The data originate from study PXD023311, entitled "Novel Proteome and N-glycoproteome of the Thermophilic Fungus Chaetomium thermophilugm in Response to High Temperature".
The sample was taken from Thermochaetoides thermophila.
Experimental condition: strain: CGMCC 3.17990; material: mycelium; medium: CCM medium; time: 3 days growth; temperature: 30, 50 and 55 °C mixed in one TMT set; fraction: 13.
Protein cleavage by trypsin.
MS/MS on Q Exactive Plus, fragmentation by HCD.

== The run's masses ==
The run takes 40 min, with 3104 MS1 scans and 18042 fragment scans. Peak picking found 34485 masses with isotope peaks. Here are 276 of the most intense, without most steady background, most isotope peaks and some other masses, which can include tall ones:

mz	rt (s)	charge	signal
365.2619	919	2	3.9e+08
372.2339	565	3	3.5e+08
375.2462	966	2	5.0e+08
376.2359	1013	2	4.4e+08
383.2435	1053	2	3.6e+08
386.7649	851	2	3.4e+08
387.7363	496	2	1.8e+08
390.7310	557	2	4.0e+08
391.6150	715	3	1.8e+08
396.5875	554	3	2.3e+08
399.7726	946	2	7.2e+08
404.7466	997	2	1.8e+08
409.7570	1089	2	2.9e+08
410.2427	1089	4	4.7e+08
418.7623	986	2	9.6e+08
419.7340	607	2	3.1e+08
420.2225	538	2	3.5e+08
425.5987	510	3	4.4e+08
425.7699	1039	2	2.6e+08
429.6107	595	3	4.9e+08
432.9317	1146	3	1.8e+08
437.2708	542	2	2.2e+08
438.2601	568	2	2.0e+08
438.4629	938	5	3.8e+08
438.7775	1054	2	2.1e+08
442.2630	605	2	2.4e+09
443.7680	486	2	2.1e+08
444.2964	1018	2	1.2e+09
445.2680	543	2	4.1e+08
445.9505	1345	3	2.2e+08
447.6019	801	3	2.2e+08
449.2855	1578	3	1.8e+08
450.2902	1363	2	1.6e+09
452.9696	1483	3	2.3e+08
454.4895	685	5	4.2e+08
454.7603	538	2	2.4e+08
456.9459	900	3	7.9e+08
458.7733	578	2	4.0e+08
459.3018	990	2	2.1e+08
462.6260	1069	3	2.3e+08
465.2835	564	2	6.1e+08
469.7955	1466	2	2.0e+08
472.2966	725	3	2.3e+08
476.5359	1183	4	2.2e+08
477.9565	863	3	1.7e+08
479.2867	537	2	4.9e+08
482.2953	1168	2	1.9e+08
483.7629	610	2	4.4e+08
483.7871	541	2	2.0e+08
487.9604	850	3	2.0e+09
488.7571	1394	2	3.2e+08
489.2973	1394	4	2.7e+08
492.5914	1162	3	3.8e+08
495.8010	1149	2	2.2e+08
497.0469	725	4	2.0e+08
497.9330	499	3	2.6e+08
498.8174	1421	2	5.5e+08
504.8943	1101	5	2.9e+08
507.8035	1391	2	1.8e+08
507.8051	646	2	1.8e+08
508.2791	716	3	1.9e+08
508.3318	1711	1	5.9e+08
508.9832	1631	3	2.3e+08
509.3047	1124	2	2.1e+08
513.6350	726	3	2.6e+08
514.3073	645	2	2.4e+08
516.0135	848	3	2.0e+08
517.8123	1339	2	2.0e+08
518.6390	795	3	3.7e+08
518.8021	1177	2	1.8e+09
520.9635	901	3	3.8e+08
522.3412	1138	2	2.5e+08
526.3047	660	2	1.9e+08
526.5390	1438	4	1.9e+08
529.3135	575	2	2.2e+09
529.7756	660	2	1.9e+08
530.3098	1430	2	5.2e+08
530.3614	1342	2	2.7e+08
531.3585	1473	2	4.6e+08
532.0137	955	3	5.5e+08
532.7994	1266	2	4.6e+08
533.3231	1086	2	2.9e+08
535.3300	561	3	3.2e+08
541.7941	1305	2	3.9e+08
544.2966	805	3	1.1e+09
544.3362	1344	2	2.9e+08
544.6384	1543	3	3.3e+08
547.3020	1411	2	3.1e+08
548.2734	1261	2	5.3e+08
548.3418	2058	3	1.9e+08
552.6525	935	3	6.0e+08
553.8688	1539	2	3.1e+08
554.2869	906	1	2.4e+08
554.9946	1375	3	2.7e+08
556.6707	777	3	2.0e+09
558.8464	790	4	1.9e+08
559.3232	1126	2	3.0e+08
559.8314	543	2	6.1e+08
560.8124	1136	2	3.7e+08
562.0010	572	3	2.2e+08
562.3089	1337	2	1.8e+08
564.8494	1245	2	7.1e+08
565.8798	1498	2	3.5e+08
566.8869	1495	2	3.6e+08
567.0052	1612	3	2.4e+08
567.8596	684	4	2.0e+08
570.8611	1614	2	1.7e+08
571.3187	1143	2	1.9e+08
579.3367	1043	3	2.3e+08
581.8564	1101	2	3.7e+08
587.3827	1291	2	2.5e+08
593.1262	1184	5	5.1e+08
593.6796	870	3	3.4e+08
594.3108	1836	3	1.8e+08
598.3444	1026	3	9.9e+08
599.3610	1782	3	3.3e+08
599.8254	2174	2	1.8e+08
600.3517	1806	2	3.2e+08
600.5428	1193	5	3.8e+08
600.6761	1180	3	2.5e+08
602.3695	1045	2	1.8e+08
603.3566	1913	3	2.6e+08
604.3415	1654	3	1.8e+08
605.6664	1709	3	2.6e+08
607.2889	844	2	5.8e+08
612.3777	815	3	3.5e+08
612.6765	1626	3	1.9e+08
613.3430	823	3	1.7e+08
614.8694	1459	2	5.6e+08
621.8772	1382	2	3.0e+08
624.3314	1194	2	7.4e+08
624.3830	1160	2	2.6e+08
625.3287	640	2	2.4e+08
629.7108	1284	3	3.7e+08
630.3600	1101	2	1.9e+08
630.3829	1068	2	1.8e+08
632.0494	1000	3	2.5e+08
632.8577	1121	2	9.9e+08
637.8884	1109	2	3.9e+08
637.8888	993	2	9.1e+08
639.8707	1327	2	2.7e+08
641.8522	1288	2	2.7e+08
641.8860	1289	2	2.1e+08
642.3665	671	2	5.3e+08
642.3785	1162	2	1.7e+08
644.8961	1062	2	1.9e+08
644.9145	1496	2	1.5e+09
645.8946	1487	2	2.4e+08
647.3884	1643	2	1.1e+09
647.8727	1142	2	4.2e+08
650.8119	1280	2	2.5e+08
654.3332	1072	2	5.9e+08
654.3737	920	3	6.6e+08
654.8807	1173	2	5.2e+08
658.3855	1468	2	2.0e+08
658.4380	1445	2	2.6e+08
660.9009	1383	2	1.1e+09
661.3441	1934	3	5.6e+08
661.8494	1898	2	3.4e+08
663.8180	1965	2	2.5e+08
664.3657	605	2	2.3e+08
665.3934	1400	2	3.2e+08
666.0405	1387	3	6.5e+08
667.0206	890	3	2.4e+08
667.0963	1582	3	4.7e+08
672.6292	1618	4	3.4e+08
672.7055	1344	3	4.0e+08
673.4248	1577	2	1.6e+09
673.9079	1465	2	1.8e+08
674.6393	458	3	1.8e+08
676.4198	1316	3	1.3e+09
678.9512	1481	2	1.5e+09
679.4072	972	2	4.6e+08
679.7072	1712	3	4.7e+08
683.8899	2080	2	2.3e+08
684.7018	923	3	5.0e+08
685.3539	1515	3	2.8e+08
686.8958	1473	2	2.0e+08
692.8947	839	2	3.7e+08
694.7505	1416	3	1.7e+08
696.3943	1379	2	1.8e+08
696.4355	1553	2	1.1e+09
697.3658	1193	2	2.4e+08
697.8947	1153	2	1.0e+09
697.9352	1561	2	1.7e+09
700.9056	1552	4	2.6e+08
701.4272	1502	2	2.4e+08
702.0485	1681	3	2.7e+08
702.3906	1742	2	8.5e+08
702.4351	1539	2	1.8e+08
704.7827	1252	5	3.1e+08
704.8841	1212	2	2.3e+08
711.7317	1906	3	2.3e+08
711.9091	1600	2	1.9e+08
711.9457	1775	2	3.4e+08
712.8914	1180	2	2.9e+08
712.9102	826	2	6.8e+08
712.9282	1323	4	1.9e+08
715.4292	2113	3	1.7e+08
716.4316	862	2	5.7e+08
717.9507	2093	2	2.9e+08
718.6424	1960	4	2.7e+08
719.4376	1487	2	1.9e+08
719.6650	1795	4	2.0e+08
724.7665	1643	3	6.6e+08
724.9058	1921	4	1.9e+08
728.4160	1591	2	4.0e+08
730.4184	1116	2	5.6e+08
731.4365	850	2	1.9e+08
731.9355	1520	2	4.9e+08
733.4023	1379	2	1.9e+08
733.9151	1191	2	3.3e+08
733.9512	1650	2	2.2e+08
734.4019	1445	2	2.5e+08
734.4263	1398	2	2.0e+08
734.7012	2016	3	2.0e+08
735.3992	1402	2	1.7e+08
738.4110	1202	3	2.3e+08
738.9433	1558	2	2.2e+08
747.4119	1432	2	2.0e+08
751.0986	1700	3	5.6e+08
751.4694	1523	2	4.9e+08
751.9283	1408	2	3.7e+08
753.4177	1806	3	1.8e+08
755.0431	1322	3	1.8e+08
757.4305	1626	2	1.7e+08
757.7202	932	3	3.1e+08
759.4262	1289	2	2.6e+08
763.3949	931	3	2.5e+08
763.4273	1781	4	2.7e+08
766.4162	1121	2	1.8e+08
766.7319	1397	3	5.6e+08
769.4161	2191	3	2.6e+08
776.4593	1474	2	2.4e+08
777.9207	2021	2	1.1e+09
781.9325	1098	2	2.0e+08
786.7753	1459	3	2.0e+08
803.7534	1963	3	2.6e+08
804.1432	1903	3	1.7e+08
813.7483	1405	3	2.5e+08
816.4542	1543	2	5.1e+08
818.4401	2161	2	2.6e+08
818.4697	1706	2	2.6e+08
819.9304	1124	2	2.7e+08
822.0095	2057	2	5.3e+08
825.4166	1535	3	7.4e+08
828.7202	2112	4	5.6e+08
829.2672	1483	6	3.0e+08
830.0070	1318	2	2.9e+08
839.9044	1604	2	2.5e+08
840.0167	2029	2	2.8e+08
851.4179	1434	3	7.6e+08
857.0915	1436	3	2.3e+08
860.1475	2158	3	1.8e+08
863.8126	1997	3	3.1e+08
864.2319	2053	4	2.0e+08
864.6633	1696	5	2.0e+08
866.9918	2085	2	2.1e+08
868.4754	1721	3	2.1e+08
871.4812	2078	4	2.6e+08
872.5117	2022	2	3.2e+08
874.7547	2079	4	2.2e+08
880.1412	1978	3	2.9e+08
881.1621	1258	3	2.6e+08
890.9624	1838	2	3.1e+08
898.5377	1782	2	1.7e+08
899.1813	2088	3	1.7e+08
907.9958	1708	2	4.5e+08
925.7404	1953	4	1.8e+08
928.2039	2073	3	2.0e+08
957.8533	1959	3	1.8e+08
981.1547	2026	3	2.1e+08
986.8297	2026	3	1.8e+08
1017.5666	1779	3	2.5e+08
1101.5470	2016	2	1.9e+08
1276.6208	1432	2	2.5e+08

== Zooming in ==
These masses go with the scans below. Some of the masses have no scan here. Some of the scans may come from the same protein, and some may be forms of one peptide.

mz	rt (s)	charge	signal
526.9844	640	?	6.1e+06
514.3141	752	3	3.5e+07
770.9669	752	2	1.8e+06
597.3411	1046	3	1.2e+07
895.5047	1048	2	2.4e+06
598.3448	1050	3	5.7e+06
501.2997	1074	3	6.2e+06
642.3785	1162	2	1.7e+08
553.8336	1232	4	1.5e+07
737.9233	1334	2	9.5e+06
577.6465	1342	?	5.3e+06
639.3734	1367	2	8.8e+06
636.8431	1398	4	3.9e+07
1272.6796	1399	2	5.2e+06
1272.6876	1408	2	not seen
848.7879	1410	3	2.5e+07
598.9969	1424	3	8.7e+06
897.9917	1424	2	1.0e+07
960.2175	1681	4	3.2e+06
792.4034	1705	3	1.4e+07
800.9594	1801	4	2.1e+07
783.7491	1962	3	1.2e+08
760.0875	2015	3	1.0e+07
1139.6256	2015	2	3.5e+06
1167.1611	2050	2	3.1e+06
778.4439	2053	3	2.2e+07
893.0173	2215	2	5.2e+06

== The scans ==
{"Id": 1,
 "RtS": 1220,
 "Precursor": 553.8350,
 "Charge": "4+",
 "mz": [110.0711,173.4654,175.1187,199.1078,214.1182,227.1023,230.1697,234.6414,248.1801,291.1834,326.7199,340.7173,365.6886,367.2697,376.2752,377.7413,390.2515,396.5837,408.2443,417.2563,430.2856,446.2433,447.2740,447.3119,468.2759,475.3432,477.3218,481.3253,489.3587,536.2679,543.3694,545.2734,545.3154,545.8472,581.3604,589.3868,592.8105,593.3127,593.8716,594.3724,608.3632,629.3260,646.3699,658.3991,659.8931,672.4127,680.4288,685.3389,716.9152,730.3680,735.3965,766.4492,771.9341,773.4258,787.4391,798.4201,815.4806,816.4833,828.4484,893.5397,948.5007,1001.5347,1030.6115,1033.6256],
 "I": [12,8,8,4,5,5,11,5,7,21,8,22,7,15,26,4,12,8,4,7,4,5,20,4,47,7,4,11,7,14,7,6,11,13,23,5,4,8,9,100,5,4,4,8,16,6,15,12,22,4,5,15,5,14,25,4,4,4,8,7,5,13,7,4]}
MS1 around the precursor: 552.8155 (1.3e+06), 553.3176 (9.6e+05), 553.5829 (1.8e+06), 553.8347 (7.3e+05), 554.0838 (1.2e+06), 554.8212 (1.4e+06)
Proposed peptide: (tmt)-THIVVNMPELDK(tmt)K(tmt) selected as M+1 99%
From: CTP synthase (CTHT_0000390, G0RXU2, Chaetomium thermophilum)
Peak annotations:
110.0711  H immonium
199.1078  internal-PE-CO
214.1182  internal-VN
227.1023  internal-PE
230.1697  intact tag
234.6414  b2 2+
291.1834  b3 2+
340.7173  b4 2+
367.2697  y2 2+
376.2752  y1
390.2515  b5 2+
396.5837  y6 3+
447.2740  b6 2+
468.2759  b2
481.3253  y4 2+
545.8472  y5 2+
581.3604  b3
594.3724  y6 2+
659.8931  y7 2+
680.4288  b4
716.9152  y8 2+
766.4492  y9 2+
893.5397  b6

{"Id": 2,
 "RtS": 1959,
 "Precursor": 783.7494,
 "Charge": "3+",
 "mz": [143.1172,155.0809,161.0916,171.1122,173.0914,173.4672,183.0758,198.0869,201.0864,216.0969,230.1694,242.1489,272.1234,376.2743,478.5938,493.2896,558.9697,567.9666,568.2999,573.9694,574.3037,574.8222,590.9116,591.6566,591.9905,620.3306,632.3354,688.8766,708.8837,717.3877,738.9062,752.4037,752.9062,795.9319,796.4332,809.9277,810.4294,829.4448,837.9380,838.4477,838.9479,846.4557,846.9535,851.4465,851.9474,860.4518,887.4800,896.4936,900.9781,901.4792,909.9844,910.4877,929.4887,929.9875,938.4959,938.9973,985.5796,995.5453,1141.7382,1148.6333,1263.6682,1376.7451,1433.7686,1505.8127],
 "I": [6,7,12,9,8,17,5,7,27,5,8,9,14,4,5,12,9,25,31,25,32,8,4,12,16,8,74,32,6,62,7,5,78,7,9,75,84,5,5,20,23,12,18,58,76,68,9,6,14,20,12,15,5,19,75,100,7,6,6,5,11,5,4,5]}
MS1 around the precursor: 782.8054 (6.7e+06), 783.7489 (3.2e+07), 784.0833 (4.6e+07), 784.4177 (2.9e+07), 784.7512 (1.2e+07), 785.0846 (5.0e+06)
Proposed peptide: unidentified

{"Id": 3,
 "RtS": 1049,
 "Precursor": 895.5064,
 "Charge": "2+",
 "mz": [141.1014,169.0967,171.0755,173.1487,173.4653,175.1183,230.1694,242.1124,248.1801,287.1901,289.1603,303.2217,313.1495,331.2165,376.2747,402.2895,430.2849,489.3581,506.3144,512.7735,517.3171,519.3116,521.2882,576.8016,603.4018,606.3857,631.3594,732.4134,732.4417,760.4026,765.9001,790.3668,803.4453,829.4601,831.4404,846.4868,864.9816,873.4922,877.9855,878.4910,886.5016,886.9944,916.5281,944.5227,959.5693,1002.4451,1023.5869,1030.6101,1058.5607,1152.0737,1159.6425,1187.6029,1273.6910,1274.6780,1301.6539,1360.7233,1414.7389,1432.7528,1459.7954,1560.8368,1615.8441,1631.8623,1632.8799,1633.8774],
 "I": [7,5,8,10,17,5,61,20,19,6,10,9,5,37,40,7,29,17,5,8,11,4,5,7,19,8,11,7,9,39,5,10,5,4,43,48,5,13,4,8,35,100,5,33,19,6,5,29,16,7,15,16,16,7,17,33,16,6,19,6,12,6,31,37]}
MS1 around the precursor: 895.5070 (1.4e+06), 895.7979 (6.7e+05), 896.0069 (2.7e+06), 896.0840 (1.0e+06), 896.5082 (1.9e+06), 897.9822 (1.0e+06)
Proposed peptide: (tmt)-TVSNEAINENLK(tmt) 99%
From: Myosin-1 (CTHT_0058670, G0SCX1, Chaetomium thermophilum)
Peak annotations:
230.1694  intact tag
303.2217  a1
331.2165  b1
376.2747  y1
402.2895  a2
430.2849  b2
489.3581  y2
517.3171  b3
603.4018  y3
631.3594  b4
732.4417  y4
760.4026  b5
803.4453  a6
829.4601  y5-NH3
831.4404  b6
846.4868  y5
886.5016  precursor-H2O 2+
886.9944  precursor-NH3 2+
916.5281  a7
944.5227  b7
959.5693  y6
1030.6101  y7
1058.5607  b8
1159.6425  y8
1187.6029  b9
1273.6910  y9
1301.6539  b10
1360.7233  y10
1414.7389  b11
1459.7954  y11

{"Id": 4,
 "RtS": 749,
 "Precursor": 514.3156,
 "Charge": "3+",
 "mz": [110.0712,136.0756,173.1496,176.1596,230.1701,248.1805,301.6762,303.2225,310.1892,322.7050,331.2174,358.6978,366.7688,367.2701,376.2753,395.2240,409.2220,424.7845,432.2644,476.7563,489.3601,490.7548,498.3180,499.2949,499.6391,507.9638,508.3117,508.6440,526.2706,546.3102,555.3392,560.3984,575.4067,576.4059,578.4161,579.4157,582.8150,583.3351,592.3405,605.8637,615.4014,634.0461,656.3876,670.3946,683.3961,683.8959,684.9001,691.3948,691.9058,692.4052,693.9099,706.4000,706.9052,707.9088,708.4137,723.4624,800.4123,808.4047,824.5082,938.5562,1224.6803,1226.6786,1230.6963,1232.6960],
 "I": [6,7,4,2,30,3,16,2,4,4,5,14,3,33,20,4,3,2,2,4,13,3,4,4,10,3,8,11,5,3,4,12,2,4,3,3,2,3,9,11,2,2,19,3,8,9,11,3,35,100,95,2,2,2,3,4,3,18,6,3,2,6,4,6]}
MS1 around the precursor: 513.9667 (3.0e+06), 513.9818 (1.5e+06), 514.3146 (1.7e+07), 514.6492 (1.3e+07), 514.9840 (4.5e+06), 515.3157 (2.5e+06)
Proposed peptide: (tmt)-TTNFDK(tmt)K(tmt) 99%
From: Calcium-binding protein NCS-1 (CTHT_0030160, G0S3P8, Chaetomium thermophilum)
Peak annotations:
230.1701  intact tag
303.2225  a1
331.2174  b1
367.2701  y2 2+
376.2753  y1
424.7845  y3 2+
432.2644  b2
498.3180  y4 2+
508.3117  precursor-H2O 3+
508.6440  precursor-NH3 3+
546.3102  b3
555.3392  y5 2+
583.3351  b6 2+
605.8637  y6 2+
808.4047  b5

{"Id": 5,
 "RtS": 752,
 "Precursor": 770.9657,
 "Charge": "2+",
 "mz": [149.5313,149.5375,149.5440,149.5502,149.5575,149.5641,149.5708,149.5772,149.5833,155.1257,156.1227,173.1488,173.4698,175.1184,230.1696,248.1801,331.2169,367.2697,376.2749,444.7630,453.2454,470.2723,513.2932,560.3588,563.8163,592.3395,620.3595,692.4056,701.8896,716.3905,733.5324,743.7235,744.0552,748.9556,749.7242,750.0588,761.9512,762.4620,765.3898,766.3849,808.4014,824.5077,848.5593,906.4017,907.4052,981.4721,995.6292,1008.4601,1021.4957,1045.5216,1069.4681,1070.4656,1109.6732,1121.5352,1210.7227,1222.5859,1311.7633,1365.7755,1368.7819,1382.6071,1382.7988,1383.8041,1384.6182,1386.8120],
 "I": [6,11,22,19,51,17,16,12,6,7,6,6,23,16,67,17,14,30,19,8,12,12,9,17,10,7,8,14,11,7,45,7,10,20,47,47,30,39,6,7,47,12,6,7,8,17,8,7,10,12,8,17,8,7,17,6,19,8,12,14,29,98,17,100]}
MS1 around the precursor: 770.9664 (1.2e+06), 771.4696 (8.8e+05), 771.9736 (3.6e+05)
Same neutral mass as scan 4, at another charge and at about the same time. Shared peaks include scan 4's b1, b5 and y1.
Proposed peptide: (tmt)-TTNFDK(tmt)K(tmt) 99%
From: Calcium-binding protein NCS-1 (CTHT_0030160, G0S3P8, Chaetomium thermophilum)
Peak annotations:
230.1696  intact tag
331.2169  b1
376.2749  y1
733.5324  y2
762.4620  precursor-NH3 2+
808.4014  b5
848.5593  y3
995.6292  y4
1109.6732  y5
1210.7227  y6

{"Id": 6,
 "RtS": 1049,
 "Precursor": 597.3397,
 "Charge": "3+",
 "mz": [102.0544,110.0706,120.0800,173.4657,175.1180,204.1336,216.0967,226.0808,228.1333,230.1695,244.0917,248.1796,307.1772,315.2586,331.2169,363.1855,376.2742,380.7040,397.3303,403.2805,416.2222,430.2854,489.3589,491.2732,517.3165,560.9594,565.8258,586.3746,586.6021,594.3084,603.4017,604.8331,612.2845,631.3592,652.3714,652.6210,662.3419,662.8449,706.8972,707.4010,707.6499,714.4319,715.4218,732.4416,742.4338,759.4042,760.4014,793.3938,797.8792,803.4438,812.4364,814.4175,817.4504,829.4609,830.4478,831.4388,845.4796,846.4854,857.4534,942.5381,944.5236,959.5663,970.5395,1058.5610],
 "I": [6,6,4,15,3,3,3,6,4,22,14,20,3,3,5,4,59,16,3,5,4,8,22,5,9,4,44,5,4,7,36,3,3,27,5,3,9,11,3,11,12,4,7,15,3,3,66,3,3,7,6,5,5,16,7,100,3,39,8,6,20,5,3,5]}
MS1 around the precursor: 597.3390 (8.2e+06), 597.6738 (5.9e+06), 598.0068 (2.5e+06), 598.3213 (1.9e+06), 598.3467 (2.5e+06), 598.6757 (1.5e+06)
Same neutral mass as scan 3, at another charge and at about the same time. Recurring here: scan 3's b7, b8, y1, y2, y3, y4, y5 and y6.
Proposed peptide: (tmt)-TVSNEAINENLK(tmt) 99%
From: Myosin-1 (CTHT_0058670, G0SCX1, Chaetomium thermophilum)
Peak annotations:
102.0544  E immonium
216.0967  internal-NE-CO
226.0808  internal-NE-H2O
228.1333  internal-IN
230.1695  intact tag
244.0917  internal-NE
331.2169  b1
376.2742  y1
430.2854  b2
489.3589  y2
517.3165  b3
586.3746  y3-NH3
603.4017  y3
631.3592  b4
714.4319  y4-H2O
715.4218  y4-NH3
732.4416  y4
760.4014  b5
803.4438  a6
814.4175  b6-NH3
829.4609  y5-NH3
831.4388  b6
846.4854  y5
942.5381  y6-NH3
944.5236  b7
959.5663  y6
1058.5610  b8

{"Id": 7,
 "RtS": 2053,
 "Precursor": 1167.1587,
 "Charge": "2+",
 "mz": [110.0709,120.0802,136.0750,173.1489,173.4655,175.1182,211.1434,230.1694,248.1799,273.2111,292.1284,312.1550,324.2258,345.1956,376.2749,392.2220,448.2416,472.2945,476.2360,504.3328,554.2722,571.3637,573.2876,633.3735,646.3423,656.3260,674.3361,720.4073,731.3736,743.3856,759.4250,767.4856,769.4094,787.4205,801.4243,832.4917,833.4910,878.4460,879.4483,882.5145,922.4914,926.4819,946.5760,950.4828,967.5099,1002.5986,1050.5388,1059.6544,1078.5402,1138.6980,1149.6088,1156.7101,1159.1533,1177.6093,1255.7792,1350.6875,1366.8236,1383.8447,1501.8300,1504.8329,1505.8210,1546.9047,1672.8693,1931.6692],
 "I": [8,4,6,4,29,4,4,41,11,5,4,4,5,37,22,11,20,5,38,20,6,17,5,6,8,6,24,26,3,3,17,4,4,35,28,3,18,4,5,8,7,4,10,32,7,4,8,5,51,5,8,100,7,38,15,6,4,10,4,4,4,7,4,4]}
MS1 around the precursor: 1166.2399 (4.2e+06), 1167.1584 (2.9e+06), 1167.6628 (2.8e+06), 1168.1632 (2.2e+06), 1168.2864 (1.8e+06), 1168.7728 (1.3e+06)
Proposed peptide: (tmt)-DMPTIYQVPLLLSEQK(tmt) 99%
From: CTP synthase (CTHT_0000390, G0RXU2, Chaetomium thermophilum)
Peak annotations:
136.0750  Y immonium
211.1434  internal-PL
230.1694  intact tag
292.1284  internal-YQ
324.2258  internal-PLL
345.1956  b1
376.2749  y1
448.2416  a2
476.2360  b2
504.3328  y2
573.2876  b3
633.3735  y3
646.3423  a4
656.3260  b4-H2O
674.3361  b4
720.4073  y4
759.4250  a5
769.4094  b5-H2O
787.4205  b5
833.4910  y5
922.4914  a6
946.5760  y6
950.4828  b6
1059.6544  y7
1078.5402  b7
1138.6980  y8-H2O
1149.6088  a8
1156.7101  y8
1177.6093  b8
1255.7792  y9
1383.8447  y10
1546.9047  y11

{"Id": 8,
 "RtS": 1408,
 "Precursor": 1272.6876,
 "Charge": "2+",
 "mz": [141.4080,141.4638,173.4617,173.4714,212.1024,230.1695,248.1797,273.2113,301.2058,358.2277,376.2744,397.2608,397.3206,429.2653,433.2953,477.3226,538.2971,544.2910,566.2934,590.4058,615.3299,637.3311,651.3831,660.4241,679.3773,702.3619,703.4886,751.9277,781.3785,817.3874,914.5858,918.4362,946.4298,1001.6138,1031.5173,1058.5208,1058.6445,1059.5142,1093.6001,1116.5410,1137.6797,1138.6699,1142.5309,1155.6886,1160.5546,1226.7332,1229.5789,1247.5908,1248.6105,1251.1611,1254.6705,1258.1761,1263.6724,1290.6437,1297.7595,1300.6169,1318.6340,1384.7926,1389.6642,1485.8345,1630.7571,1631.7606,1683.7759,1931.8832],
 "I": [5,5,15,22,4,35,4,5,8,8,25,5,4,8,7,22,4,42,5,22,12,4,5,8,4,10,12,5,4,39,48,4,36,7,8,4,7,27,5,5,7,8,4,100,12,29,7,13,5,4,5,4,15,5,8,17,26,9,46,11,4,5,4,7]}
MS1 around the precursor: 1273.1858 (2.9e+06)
Proposed peptide: (tmt)-AGADASDEITSAAPGSPNLLTK(tmt) 90%
From: Uncharacterized protein (CTHT_0053670, G0SBI2, Chaetomium thermophilum)
Peak annotations:
212.1024  internal-PN
230.1695  intact tag
273.2113  a1
301.2058  b1
358.2277  b2
376.2744  y1
429.2653  b3
477.3226  y2
544.2910  b4
566.2934  internal-PGSPNL
590.4058  y3
615.3299  b5
702.3619  b6
703.4886  y4
817.3874  b7
914.5858  y6
918.4362  a8
946.4298  b8
1001.6138  y7
1031.5173  a9
1058.6445  y8
1059.5142  b9
1137.6797  y9-H2O
1138.6699  y9-NH3
1155.6886  y9
1160.5546  b10
1226.7332  y10
1229.5789  b11-H2O
1247.5908  b11
1263.6724  precursor-H2O 2+
1297.7595  y11
1300.6169  b12-H2O
1318.6340  b12
1384.7926  y12
1389.6642  b13
1485.8345  y13
1630.7571  b16
1631.7606  b16 isotope

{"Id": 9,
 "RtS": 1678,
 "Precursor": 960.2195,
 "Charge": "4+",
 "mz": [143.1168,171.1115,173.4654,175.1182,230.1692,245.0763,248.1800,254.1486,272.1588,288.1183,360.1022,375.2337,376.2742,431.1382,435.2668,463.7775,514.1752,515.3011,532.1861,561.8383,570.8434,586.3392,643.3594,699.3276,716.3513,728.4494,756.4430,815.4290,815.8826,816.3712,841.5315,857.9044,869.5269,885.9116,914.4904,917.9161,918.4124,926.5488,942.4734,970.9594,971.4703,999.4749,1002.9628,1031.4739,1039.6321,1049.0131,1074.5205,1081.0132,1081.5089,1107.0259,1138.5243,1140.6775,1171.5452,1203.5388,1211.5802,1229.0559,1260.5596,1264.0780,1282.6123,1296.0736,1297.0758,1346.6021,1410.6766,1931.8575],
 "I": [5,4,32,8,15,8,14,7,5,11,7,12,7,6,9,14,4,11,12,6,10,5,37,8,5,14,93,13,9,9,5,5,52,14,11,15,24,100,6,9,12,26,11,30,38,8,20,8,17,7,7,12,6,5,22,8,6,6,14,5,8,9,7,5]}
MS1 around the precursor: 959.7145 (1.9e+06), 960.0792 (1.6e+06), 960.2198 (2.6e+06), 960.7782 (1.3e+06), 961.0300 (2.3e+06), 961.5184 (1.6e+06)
Proposed peptide: no reliable match

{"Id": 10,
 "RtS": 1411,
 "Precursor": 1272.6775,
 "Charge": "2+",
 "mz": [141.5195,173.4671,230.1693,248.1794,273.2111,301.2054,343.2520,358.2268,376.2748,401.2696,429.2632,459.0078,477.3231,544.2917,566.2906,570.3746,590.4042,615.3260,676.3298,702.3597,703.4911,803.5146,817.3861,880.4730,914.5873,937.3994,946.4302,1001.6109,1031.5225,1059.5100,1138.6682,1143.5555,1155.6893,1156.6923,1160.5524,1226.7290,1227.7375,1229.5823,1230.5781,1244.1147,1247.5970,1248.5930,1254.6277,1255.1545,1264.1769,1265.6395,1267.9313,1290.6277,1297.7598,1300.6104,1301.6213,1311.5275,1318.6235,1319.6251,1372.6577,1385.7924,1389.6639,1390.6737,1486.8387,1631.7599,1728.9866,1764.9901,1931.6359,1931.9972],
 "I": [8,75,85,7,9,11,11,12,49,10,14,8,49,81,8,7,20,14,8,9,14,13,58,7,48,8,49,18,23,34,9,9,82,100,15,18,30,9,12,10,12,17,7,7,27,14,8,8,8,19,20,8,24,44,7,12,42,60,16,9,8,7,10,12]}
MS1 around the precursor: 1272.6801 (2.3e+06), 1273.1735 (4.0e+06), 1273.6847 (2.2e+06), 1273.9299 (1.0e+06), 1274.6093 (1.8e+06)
The same precursor as scan 8 and at about the same time. Recurring here: scan 8's y2, y3, y4, y6, y7, y9, y10 and y11.
Proposed peptide: (tmt)-AGADASDEITSAAPGSPNLLTK(tmt) 99%
From: Uncharacterized protein (CTHT_0053670, G0SBI2, Chaetomium thermophilum)
Peak annotations:
230.1693  intact tag
273.2111  a1
301.2054  b1
358.2268  b2
376.2748  y1
401.2696  a3
429.2632  b3
477.3231  y2
544.2917  b4
566.2906  internal-PGSPNL
590.4042  y3
615.3260  b5
702.3597  b6
703.4911  y4
817.3861  b7
914.5873  y6
946.4302  b8
1001.6109  y7
1031.5225  a9
1059.5100  b9
1138.6682  y9-NH3
1155.6893  y9
1156.6923  y9 isotope
1160.5524  b10
1226.7290  y10
1229.5823  b11-H2O
1230.5781  b11-H2O isotope
1247.5970  b11
1248.5930  b11 isotope
1264.1769  precursor-NH3 2+
1290.6277  a12
1297.7598  y11
1300.6104  b12-H2O
1301.6213  b12-H2O isotope
1318.6235  b12
1389.6639  b13
1390.6737  b13 isotope

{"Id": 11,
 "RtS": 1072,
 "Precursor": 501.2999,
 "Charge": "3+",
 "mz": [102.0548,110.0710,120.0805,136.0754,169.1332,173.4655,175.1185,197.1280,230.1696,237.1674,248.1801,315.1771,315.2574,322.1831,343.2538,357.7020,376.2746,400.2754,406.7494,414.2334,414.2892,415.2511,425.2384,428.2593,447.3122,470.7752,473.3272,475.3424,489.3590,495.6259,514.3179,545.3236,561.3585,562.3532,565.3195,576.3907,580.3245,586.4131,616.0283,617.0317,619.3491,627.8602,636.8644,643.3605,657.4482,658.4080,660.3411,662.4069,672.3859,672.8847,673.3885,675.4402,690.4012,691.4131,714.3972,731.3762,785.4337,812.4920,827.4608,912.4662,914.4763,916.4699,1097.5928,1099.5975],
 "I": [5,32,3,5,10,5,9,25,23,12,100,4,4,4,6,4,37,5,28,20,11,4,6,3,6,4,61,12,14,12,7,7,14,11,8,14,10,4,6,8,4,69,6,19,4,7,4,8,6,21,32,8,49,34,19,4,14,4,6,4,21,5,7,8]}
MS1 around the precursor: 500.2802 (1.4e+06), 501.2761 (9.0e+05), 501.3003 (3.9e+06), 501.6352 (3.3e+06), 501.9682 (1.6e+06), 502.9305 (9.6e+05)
Proposed peptide: (tmt)-ANVEAAELPK(tmt) selected as M+2 99%
From: Uncharacterized protein (CTHT_0052820, G0SDS5, Chaetomium thermophilum)
Peak annotations:
102.0548  E immonium
230.1696  intact tag
237.1674  y2 2+
376.2746  y1
415.2511  b2
473.3272  y2
514.3179  b3
586.4131  y3
643.3605  b4
714.3972  b5
785.4337  b6
914.4763  b7

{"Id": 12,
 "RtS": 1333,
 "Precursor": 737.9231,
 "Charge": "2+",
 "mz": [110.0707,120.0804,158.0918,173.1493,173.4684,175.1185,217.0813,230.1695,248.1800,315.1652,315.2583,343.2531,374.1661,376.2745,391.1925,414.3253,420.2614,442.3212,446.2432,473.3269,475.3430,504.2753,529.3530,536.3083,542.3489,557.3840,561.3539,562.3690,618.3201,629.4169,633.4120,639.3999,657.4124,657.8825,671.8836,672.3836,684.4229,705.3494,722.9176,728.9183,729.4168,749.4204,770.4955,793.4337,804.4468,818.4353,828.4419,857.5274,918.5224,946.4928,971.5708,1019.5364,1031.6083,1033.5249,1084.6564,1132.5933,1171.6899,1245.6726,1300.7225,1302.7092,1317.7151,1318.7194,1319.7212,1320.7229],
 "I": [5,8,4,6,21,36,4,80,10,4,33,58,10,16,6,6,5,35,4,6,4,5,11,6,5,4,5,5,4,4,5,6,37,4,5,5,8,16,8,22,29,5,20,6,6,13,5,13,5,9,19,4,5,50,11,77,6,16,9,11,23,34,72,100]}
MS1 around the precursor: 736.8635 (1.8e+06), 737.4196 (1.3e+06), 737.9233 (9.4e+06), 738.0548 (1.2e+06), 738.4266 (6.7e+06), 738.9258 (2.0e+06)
Proposed peptide: (tmt)-IVSQISNLSER 99%
From: Kelch repeat-containing protein (CTHT_0037860, G0S878, Chaetomium thermophilum)
Peak annotations:
158.0918  y1-NH3
175.1185  y1
217.0813  internal-SE
230.1695  intact tag
315.1652  internal-VSQ
315.2583  a1
343.2531  b1
374.1661  y3-NH3
391.1925  y3
414.3253  a2
442.3212  b2
504.2753  y4
529.3530  b3
618.3201  y5
629.4169  a4
639.3999  b4-H2O
657.4124  b4
705.3494  y6
728.9183  precursor-H2O 2+
729.4168  precursor-NH3 2+
770.4955  b5
818.4353  y7
857.5274  b6
946.4928  y8
971.5708  b7
1033.5249  y9
1084.6564  b8
1132.5933  y10
1171.6899  b9
1300.7225  b10

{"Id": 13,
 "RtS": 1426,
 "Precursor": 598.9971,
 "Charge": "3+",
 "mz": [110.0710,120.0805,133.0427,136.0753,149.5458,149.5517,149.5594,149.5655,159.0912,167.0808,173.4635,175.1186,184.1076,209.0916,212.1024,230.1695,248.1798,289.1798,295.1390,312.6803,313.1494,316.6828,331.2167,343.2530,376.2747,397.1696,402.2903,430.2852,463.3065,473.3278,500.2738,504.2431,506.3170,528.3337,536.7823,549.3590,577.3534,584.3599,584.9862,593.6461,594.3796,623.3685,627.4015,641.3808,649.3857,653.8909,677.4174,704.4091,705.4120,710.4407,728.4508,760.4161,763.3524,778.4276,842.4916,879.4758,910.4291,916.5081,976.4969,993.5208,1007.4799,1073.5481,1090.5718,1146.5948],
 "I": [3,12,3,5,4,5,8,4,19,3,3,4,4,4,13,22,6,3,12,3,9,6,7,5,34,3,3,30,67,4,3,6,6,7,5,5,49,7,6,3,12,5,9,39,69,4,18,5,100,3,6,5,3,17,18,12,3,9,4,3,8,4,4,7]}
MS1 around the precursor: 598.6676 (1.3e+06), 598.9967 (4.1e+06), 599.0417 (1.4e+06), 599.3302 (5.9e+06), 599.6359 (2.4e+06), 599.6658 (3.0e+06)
Proposed peptide: (tmt)-TVFQPNTEWSK(tmt) 99%
From: CTP synthase (CTHT_0000390, G0RXU2, Chaetomium thermophilum)
Peak annotations:
120.0805  F immonium
159.0912  W immonium
184.1076  internal-PN-CO
212.1024  internal-PN
230.1695  intact tag
295.1390  internal-PNT-H2O
313.1494  internal-PNT
316.6828  y3-NH3 2+
331.2167  b1
376.2747  y1
402.2903  a2
430.2852  b2
463.3065  y2
536.7823  y7-H2O 2+
549.3590  a3
577.3534  b3
649.3857  y3
677.4174  a4
705.4120  b4
760.4161  y4-H2O
778.4276  y4
879.4758  y5
916.5081  b6
976.4969  y6-NH3
993.5208  y6
1073.5481  y7-NH3
1090.5718  y7
1146.5948  b8

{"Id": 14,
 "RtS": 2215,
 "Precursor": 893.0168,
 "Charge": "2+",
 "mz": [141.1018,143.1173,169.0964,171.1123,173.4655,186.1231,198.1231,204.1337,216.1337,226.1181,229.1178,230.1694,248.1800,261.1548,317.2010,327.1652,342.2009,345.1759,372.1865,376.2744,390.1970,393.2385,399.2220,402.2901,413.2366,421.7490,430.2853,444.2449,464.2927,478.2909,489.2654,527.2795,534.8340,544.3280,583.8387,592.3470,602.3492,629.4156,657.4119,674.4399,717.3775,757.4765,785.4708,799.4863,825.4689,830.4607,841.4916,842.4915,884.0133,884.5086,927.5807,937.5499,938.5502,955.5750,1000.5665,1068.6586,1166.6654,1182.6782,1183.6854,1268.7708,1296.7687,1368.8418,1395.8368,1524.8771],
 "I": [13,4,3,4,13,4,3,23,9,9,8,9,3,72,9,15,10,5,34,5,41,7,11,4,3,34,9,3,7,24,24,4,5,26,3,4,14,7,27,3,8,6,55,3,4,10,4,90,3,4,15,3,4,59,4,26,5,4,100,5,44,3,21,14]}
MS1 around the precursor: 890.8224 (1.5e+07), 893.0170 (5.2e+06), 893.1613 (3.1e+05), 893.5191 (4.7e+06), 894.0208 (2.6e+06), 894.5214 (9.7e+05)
Proposed peptide: unassigned

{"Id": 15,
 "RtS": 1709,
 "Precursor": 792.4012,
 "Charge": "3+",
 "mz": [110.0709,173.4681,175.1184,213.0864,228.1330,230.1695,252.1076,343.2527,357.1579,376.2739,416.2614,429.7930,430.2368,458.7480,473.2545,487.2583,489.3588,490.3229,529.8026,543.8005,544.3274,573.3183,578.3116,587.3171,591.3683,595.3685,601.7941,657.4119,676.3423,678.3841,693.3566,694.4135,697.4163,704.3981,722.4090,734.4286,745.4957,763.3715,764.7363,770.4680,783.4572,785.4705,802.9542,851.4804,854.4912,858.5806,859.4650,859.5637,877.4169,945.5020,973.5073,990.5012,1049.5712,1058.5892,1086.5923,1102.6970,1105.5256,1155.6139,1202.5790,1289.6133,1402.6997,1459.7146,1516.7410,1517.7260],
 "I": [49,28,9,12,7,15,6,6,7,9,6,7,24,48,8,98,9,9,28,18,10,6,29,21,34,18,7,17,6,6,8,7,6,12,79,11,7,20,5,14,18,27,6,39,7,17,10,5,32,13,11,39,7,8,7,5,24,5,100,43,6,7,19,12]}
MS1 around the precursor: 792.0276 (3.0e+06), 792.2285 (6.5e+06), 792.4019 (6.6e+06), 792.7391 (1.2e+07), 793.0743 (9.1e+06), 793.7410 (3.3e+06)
Proposed peptide: (tmt)-IFTMHGGLSPDLNSMEQIR 99%
From: Serine/threonine-protein phosphatase (CTHT_0069360, G0SHA9, Chaetomium thermophilum)
Peak annotations:
110.0709  H immonium
175.1184  y1
213.0864  internal-PD
228.1330  internal-LN
230.1695  intact tag
252.1076  internal-HGG
343.2527  b1
416.2614  y3
430.2368  b5 2+
458.7480  b6 2+
487.2583  b7 2+
490.3229  b2
543.8005  b8 2+
578.3116  b9-H2O 2+
587.3171  b9 2+
591.3683  b3
601.7941  y10 2+
676.3423  y5
693.3566  b11 2+
694.4135  a4
704.3981  b4-H2O
722.4090  b4
763.3715  y6
859.4650  b5
877.4169  y7
973.5073  b7
990.5012  y8
1086.5923  b8
1105.5256  y9
1155.6139  b9-H2O
1202.5790  y10
1289.6133  y11
1402.6997  y12
1459.7146  y13
1516.7410  y14

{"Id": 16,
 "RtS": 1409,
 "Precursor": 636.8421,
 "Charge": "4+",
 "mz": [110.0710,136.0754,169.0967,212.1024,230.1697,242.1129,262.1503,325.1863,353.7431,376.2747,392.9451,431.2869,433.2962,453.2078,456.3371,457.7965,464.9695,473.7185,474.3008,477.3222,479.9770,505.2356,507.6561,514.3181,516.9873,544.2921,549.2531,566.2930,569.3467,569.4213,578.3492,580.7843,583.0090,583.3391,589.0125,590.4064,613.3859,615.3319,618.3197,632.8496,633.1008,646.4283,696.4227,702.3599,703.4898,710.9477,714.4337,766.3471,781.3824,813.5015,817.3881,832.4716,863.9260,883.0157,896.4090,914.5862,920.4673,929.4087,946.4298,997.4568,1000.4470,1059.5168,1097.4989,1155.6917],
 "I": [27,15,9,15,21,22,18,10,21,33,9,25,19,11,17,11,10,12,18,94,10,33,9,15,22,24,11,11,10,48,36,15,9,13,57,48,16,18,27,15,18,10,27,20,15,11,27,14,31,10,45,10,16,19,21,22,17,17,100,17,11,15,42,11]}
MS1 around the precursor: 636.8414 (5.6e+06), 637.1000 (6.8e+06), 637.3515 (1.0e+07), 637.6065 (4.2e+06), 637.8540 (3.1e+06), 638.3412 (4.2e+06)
The same neutral mass as scan 10, at another charge and at about the same time. Recurring here: scan 10's b8, b9, y1, y2, y3, y4, y6 and y9.
Proposed peptide: (tmt)-AGADASDEITSAAPGSPNLLTK(tmt) 99%
From: Uncharacterized protein (CTHT_0053670, G0SBI2, Chaetomium thermophilum)
Peak annotations:
230.1697  intact tag
242.1129  internal-PGS
325.1863  internal-PNL
376.2747  y1
453.2078  internal-PGSPN
457.7965  y6 2+
477.3222  y2
544.2921  b4
566.2930  internal-PGSPNL
569.3467  y9-H2O 2+
578.3492  y9 2+
590.4064  y3
615.3319  b5
702.3599  b6
703.4898  y4
817.3881  b7
914.5862  y6
946.4298  b8
1059.5168  b9
1155.6917  y9

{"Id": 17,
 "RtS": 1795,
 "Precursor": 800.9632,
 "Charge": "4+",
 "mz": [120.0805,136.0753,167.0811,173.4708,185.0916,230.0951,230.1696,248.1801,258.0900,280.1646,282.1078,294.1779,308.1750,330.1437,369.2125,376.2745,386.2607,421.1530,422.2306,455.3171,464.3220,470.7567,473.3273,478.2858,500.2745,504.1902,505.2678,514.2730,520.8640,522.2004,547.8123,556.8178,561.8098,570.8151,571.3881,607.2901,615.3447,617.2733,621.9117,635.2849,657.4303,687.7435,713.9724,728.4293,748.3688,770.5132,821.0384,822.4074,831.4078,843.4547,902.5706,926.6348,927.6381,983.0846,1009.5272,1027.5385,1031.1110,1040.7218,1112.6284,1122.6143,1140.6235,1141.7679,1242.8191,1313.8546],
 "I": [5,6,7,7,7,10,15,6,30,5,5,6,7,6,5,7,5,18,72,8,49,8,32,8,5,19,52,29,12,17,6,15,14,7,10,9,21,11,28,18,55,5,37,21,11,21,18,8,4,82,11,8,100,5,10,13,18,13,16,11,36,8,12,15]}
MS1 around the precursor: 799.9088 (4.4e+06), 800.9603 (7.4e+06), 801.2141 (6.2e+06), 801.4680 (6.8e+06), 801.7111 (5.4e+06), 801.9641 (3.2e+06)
Proposed peptide: (tmt)-FTHLDPSIPC(cam)YTLIATTIPK(tmt)PK(tmt) 99%
From: Uncharacterized protein (CTHT_0017570, G0S2K7, Chaetomium thermophilum)
Peak annotations:
120.0805  F immonium
136.0753  Y immonium
167.0811  internal-PS-H2O
185.0916  internal-PS
230.0951  internal-PC(cam)-CO
230.1696  intact tag
258.0900  internal-PC(cam)
308.1750  b3 2+
376.2745  y1
421.1530  internal-PC(cam)Y
422.2306  b5 2+
455.3171  y2-H2O
464.3220  y4 2+
470.7567  b6 2+
473.3273  y2
478.2858  b2
505.2678  b7-H2O 2+
514.2730  b7 2+
520.8640  y5 2+
522.2004  internal-PC(cam)YT
561.8098  b8-H2O 2+
570.8151  b8 2+
571.3881  y6 2+
615.3447  b3
621.9117  y7 2+
635.2849  internal-PC(cam)YTL
657.4303  y8 2+
687.7435  y14 3+
713.9724  y9 2+
728.4293  b4
748.3688  internal-PC(cam)YTLI
770.5132  y10 2+
821.0384  y11 2+
822.4074  b12-H2O 2+
831.4078  b12 2+
843.4547  b5
902.5706  y12 2+
927.6381  y4
1009.5272  b7-H2O
1027.5385  b7
1031.1110  y14 2+
1040.7218  y5
1112.6284  a8
1122.6143  b8-H2O
1140.6235  b8
1141.7679  y6
1242.8191  y7
1313.8546  y8

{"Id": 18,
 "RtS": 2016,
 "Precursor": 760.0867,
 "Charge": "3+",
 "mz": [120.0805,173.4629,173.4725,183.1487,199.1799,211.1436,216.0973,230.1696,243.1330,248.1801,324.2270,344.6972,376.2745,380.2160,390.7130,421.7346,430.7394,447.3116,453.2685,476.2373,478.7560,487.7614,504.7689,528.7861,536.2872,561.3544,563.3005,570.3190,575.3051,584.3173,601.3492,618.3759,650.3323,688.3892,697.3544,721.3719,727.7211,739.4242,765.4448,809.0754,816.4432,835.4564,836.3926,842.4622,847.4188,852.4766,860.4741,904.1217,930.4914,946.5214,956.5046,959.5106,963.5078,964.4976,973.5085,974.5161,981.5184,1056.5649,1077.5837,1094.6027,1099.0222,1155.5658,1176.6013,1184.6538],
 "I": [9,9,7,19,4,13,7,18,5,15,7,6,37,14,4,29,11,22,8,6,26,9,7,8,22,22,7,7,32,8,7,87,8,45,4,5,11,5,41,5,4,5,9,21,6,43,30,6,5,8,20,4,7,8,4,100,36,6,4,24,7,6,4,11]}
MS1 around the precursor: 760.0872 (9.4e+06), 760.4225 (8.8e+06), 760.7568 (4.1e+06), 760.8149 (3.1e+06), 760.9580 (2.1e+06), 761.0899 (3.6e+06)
Proposed peptide: (tmt)-DMVLATNPLLESFGNAK(tmt) 99%
From: Myosin-1 (CTHT_0058670, G0SCX1, Chaetomium thermophilum)
Peak annotations:
120.0805  F immonium
183.1487  internal-PL-CO
211.1436  internal-PL
216.0973  internal-TN
230.1696  intact tag
243.1330  internal-LE
324.2270  internal-PLL
376.2745  y1
447.3116  y2
453.2685  internal-PLLE
476.2373  b2
561.3544  y3
575.3051  b3
601.3492  y4-NH3
618.3759  y4
688.3892  b4
765.4448  y5
835.4564  y6-NH3
842.4622  b6-H2O
852.4766  y6
860.4741  b6
946.5214  a7
956.5046  b7-H2O
963.5078  y7-H2O
964.4976  y7-NH3
974.5161  b7
981.5184  y7
1077.5837  y8-NH3
1094.6027  y8
1184.6538  b9

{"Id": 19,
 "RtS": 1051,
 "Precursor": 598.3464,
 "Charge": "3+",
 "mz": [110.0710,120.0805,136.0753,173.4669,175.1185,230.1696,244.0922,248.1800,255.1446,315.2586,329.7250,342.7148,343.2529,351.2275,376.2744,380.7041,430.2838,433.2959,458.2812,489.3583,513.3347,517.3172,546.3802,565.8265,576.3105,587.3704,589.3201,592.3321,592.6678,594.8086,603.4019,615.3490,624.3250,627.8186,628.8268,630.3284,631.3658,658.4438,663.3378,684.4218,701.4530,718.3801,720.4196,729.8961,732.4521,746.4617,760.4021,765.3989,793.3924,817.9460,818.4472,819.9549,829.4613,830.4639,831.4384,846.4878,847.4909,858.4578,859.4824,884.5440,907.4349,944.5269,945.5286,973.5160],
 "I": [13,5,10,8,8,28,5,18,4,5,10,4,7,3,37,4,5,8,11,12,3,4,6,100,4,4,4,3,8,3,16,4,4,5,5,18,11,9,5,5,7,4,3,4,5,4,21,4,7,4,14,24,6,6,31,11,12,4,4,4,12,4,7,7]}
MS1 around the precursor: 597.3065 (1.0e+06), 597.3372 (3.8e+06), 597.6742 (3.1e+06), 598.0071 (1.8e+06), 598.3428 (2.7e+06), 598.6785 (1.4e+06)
Proposed peptide: (tmt)-TVSNEAINENLK(tmt) selected as M+3 90%
From: Myosin-1 (CTHT_0058670, G0SCX1, Chaetomium thermophilum)
Peak annotations:
230.1696  intact tag
376.2744  y1
430.2838  b2
489.3583  y2
517.3172  b3
603.4019  y3
631.3658  b4
760.4021  b5
829.4613  y5-NH3
830.4639  y5-NH3 isotope
831.4384  b6
846.4878  y5
847.4909  y5 isotope
944.5269  b7
945.5286  b7 isotope

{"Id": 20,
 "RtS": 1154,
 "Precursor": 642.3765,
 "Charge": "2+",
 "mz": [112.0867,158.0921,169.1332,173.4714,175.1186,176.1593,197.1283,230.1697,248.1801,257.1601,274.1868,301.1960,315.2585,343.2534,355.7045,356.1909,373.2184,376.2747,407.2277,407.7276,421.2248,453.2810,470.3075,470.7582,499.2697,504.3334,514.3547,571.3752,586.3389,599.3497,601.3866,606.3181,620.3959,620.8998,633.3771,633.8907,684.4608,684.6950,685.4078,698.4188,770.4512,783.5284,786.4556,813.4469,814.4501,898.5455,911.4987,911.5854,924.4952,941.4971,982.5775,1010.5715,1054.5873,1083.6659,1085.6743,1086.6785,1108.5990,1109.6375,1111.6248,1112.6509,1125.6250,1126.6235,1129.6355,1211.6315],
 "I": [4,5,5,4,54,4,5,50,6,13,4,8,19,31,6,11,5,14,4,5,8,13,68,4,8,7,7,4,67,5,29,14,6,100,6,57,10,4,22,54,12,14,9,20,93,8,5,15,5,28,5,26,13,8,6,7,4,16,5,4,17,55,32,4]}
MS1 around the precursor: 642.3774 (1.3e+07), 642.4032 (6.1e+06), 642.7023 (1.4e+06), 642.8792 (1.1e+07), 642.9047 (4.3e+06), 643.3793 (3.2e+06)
Proposed peptide: (tmt)-LQDVEPVVR 99%
From: Uncharacterized protein (CTHT_0053670, G0SBI2, Chaetomium thermophilum)
Peak annotations:
112.0867  R-NH3 immonium
158.0921  y1-NH3
169.1332  internal-PV-CO
175.1186  y1
197.1283  internal-PV
230.1697  intact tag
257.1601  y2-NH3
274.1868  y2
315.2585  a1
343.2534  b1
407.2277  y7 2+
453.2810  y4-NH3
470.3075  y4
586.3389  b3
599.3497  y5
633.3771  precursor-H2O 2+
685.4078  b4
698.4188  y6
786.4556  a5
813.4469  y7
814.4501  b5
911.4987  b6
941.4971  y8
982.5775  a7
1010.5715  b7
1109.6375  b8

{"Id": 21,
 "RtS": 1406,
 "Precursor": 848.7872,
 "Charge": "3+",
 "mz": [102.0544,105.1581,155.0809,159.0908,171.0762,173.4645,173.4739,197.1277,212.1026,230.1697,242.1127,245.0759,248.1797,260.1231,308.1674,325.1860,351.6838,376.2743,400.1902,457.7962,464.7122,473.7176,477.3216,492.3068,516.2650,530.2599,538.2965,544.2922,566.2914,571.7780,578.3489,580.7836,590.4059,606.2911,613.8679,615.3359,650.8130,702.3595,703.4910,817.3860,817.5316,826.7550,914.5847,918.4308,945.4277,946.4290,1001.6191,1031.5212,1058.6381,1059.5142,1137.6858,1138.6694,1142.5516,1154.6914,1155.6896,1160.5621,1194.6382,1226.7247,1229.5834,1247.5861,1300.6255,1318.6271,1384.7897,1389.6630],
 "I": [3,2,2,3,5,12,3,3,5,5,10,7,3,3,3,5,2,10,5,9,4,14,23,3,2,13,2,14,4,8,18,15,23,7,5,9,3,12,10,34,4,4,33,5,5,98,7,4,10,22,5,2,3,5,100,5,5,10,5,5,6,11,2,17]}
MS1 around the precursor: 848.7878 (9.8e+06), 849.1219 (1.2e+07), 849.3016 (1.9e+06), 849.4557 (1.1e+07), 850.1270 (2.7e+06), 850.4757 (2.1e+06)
The same neutral mass as scan 16, in a different charge state and at about the same time. Shared peaks include that scan's y1, y2, y3, y4, y6, y6 2+, y9 and y9 2+.
Proposed peptide: (tmt)-AGADASDEITSAAPGSPNLLTK(tmt) 99%
From: Uncharacterized protein (CTHT_0053670, G0SBI2, Chaetomium thermophilum)
Peak annotations:
102.0544  E immonium
155.0809  internal-PG
212.1026  internal-PN
230.1697  intact tag
242.1127  internal-PGS
245.0759  internal-DE
260.1231  internal-TSA
325.1860  internal-PNL
376.2743  y1
457.7962  y6 2+
477.3216  y2
492.3068  y7-H2O 2+
544.2922  b4
566.2914  internal-PGSPNL
578.3489  y9 2+
590.4059  y3
613.8679  y10 2+
702.3595  b6
703.4910  y4
817.3860  b7
817.5316  y5
914.5847  y6
918.4308  a8
946.4290  b8
1001.6191  y7
1031.5212  a9
1058.6381  y8
1059.5142  b9
1137.6858  y9-H2O
1138.6694  y9-NH3
1142.5516  b10-H2O
1155.6896  y9
1160.5621  b10
1226.7247  y10
1229.5834  b11-H2O
1247.5861  b11
1300.6255  b12-H2O
1318.6271  b12
1384.7897  y12
1389.6630  b13

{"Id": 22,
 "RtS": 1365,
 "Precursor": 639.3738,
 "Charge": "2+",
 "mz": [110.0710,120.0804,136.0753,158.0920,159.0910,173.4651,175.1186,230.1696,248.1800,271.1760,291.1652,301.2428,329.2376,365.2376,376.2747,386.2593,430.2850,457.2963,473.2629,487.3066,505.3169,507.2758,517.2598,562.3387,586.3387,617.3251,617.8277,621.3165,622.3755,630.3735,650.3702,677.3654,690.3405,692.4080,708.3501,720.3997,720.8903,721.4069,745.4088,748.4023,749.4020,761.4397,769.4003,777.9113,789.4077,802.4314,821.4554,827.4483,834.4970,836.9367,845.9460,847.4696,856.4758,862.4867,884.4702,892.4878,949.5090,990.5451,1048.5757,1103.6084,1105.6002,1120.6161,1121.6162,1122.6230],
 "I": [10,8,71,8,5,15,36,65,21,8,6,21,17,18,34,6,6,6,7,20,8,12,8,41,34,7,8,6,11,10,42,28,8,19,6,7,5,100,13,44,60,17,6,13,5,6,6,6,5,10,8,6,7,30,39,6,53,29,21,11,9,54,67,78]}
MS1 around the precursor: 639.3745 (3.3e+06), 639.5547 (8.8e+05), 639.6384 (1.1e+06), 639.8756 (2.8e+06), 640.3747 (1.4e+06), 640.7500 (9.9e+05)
Proposed peptide: (tmt)-VGAEYLQLR 99%
From: Myosin-1 (CTHT_0058670, G0SCX1, Chaetomium thermophilum)
Peak annotations:
136.0753  Y immonium
158.0920  y1-NH3
175.1186  y1
230.1696  intact tag
271.1760  y2-NH3
301.2428  a1
329.2376  b1
386.2593  b2
457.2963  b3
586.3387  b4
630.3735  precursor-H2O 2+
692.4080  y5
721.4069  a5
749.4020  b5
821.4554  y6
834.4970  a6
862.4867  b6
892.4878  y7
949.5090  y8
990.5451  b7

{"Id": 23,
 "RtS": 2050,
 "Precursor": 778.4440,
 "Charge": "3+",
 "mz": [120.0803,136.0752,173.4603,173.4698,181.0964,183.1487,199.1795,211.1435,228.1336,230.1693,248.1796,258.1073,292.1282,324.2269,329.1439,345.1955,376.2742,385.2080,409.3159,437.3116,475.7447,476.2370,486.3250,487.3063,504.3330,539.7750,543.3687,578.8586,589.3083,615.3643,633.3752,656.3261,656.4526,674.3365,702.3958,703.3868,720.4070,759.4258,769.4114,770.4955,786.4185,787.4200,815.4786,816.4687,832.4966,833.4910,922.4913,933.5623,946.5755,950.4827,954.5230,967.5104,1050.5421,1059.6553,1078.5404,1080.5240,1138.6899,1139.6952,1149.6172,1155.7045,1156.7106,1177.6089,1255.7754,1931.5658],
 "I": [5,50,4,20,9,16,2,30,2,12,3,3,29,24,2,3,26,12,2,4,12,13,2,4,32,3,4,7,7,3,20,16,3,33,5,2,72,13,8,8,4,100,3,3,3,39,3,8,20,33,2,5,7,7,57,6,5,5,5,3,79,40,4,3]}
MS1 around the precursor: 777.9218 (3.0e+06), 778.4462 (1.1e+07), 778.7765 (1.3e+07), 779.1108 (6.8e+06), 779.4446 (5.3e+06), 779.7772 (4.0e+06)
Same neutral mass as scan 7, at another charge and at about the same time. The peaks in common include scan 7's y2, y3, y4, y5, y6, y7, y8 and y9.
Proposed peptide: (tmt)-DMPTIYQVPLLLSEQK(tmt) 99%
From: CTP synthase (CTHT_0000390, G0RXU2, Chaetomium thermophilum)
Peak annotations:
136.0752  Y immonium
183.1487  internal-PL-CO
211.1435  internal-PL
228.1336  internal-QV
230.1693  intact tag
258.1073  internal-EQ
292.1282  internal-YQ
324.2269  internal-PLL
345.1955  b1
376.2742  y1
437.3116  internal-PLLL
476.2370  b2
486.3250  y2-H2O
487.3063  y2-NH3
504.3330  y2
578.8586  y8 2+
615.3643  y3-H2O
633.3752  y3
656.3261  b4-H2O
674.3365  b4
702.3958  y4-H2O
703.3868  y4-NH3
720.4070  y4
759.4258  a5
769.4114  b5-H2O
787.4200  b5
815.4786  y5-H2O
816.4687  y5-NH3
833.4910  y5
922.4913  a6
946.5755  y6
950.4827  b6
1050.5421  a7
1059.6553  y7
1078.5404  b7
1138.6899  y8-H2O
1139.6952  y8-H2O isotope
1149.6172  a8
1156.7106  y8
1177.6089  b8
1255.7754  y9
Another precursor seems to contribute: (tmt)-TVLLNYFQQEA, charge 2, m/z 777.92; its peaks: b3 543.3687, b4 656.4526, b5 770.4955, b6 933.5623

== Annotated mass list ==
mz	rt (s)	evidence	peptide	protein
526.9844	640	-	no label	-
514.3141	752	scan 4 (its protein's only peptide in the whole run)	(tmt)-TTNFDK(tmt)K(tmt)	Calcium-binding protein NCS-1 (G0S3P8) (rests on one peptide)
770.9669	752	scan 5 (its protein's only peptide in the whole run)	(tmt)-TTNFDK(tmt)K(tmt)	Calcium-binding protein NCS-1 (G0S3P8) (rests on one peptide)
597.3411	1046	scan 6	(tmt)-TVSNEAINENLK(tmt)	Myosin-1 (G0SCX1)
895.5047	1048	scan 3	(tmt)-TVSNEAINENLK(tmt)	Myosin-1 (G0SCX1)
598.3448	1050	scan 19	(tmt)-TVSNEAINENLK(tmt) selected as M+3	Myosin-1 (G0SCX1)
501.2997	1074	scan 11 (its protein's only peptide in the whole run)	(tmt)-ANVEAAELPK(tmt) selected as M+2	Uncharacterized protein (G0SDS5) (rests on one peptide)
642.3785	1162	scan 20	(tmt)-LQDVEPVVR	Uncharacterized protein (G0SBI2)
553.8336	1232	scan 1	(tmt)-THIVVNMPELDK(tmt)K(tmt) selected as M+1	CTP synthase (G0RXU2)
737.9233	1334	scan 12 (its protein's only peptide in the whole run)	(tmt)-IVSQISNLSER	Kelch repeat-containing protein (G0S878) (rests on one peptide)
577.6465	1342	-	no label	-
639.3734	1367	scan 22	(tmt)-VGAEYLQLR	Myosin-1 (G0SCX1)
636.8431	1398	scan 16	(tmt)-AGADASDEITSAAPGSPNLLTK(tmt)	Uncharacterized protein (G0SBI2)
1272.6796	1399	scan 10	(tmt)-AGADASDEITSAAPGSPNLLTK(tmt)	Uncharacterized protein (G0SBI2)
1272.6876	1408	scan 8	(tmt)-AGADASDEITSAAPGSPNLLTK(tmt)	Uncharacterized protein (G0SBI2)
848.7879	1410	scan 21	(tmt)-AGADASDEITSAAPGSPNLLTK(tmt)	Uncharacterized protein (G0SBI2)
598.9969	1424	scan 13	(tmt)-TVFQPNTEWSK(tmt)	CTP synthase (G0RXU2)
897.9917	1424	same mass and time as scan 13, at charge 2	(tmt)-TVFQPNTEWSK(tmt)	CTP synthase (G0RXU2)
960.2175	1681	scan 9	no label	-
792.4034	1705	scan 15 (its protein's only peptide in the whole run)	(tmt)-IFTMHGGLSPDLNSMEQIR	Serine/threonine-protein phosphatase (G0SHA9) (rests on one peptide)
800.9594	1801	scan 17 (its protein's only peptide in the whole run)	(tmt)-FTHLDPSIPC(cam)YTLIATTIPK(tmt)PK(tmt)	Uncharacterized protein (G0S2K7) (rests on one peptide)
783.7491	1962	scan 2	no label	-
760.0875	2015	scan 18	(tmt)-DMVLATNPLLESFGNAK(tmt)	Myosin-1 (G0SCX1)
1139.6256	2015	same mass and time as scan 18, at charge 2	(tmt)-DMVLATNPLLESFGNAK(tmt)	Myosin-1 (G0SCX1)
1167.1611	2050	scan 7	(tmt)-DMPTIYQVPLLLSEQK(tmt)	CTP synthase (G0RXU2)
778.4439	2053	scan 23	(tmt)-DMPTIYQVPLLLSEQK(tmt)	CTP synthase (G0RXU2)
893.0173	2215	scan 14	no label	-

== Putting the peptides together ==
- Scans 1, 7, 13 and 23: 3 peptides of CTP synthase (CTHT_0000390, G0RXU2, Chaetomium thermophilum). These scans cover residues 244-259, 434-446 and 459-469 of its 580 residues.
- Scans 3, 6, 18, 19 and 22: 3 peptides of Myosin-1 (CTHT_0058670, G0SCX1, Chaetomium thermophilum). These scans cover residues 52-63, 168-184 and 753-761 of its 1214 residues.
- Scans 8, 10, 16, 20 and 21: 2 peptides of Uncharacterized protein (CTHT_0053670, G0SBI2, Chaetomium thermophilum). These scans cover residues 61-69 and 88-109 of its 165 residues.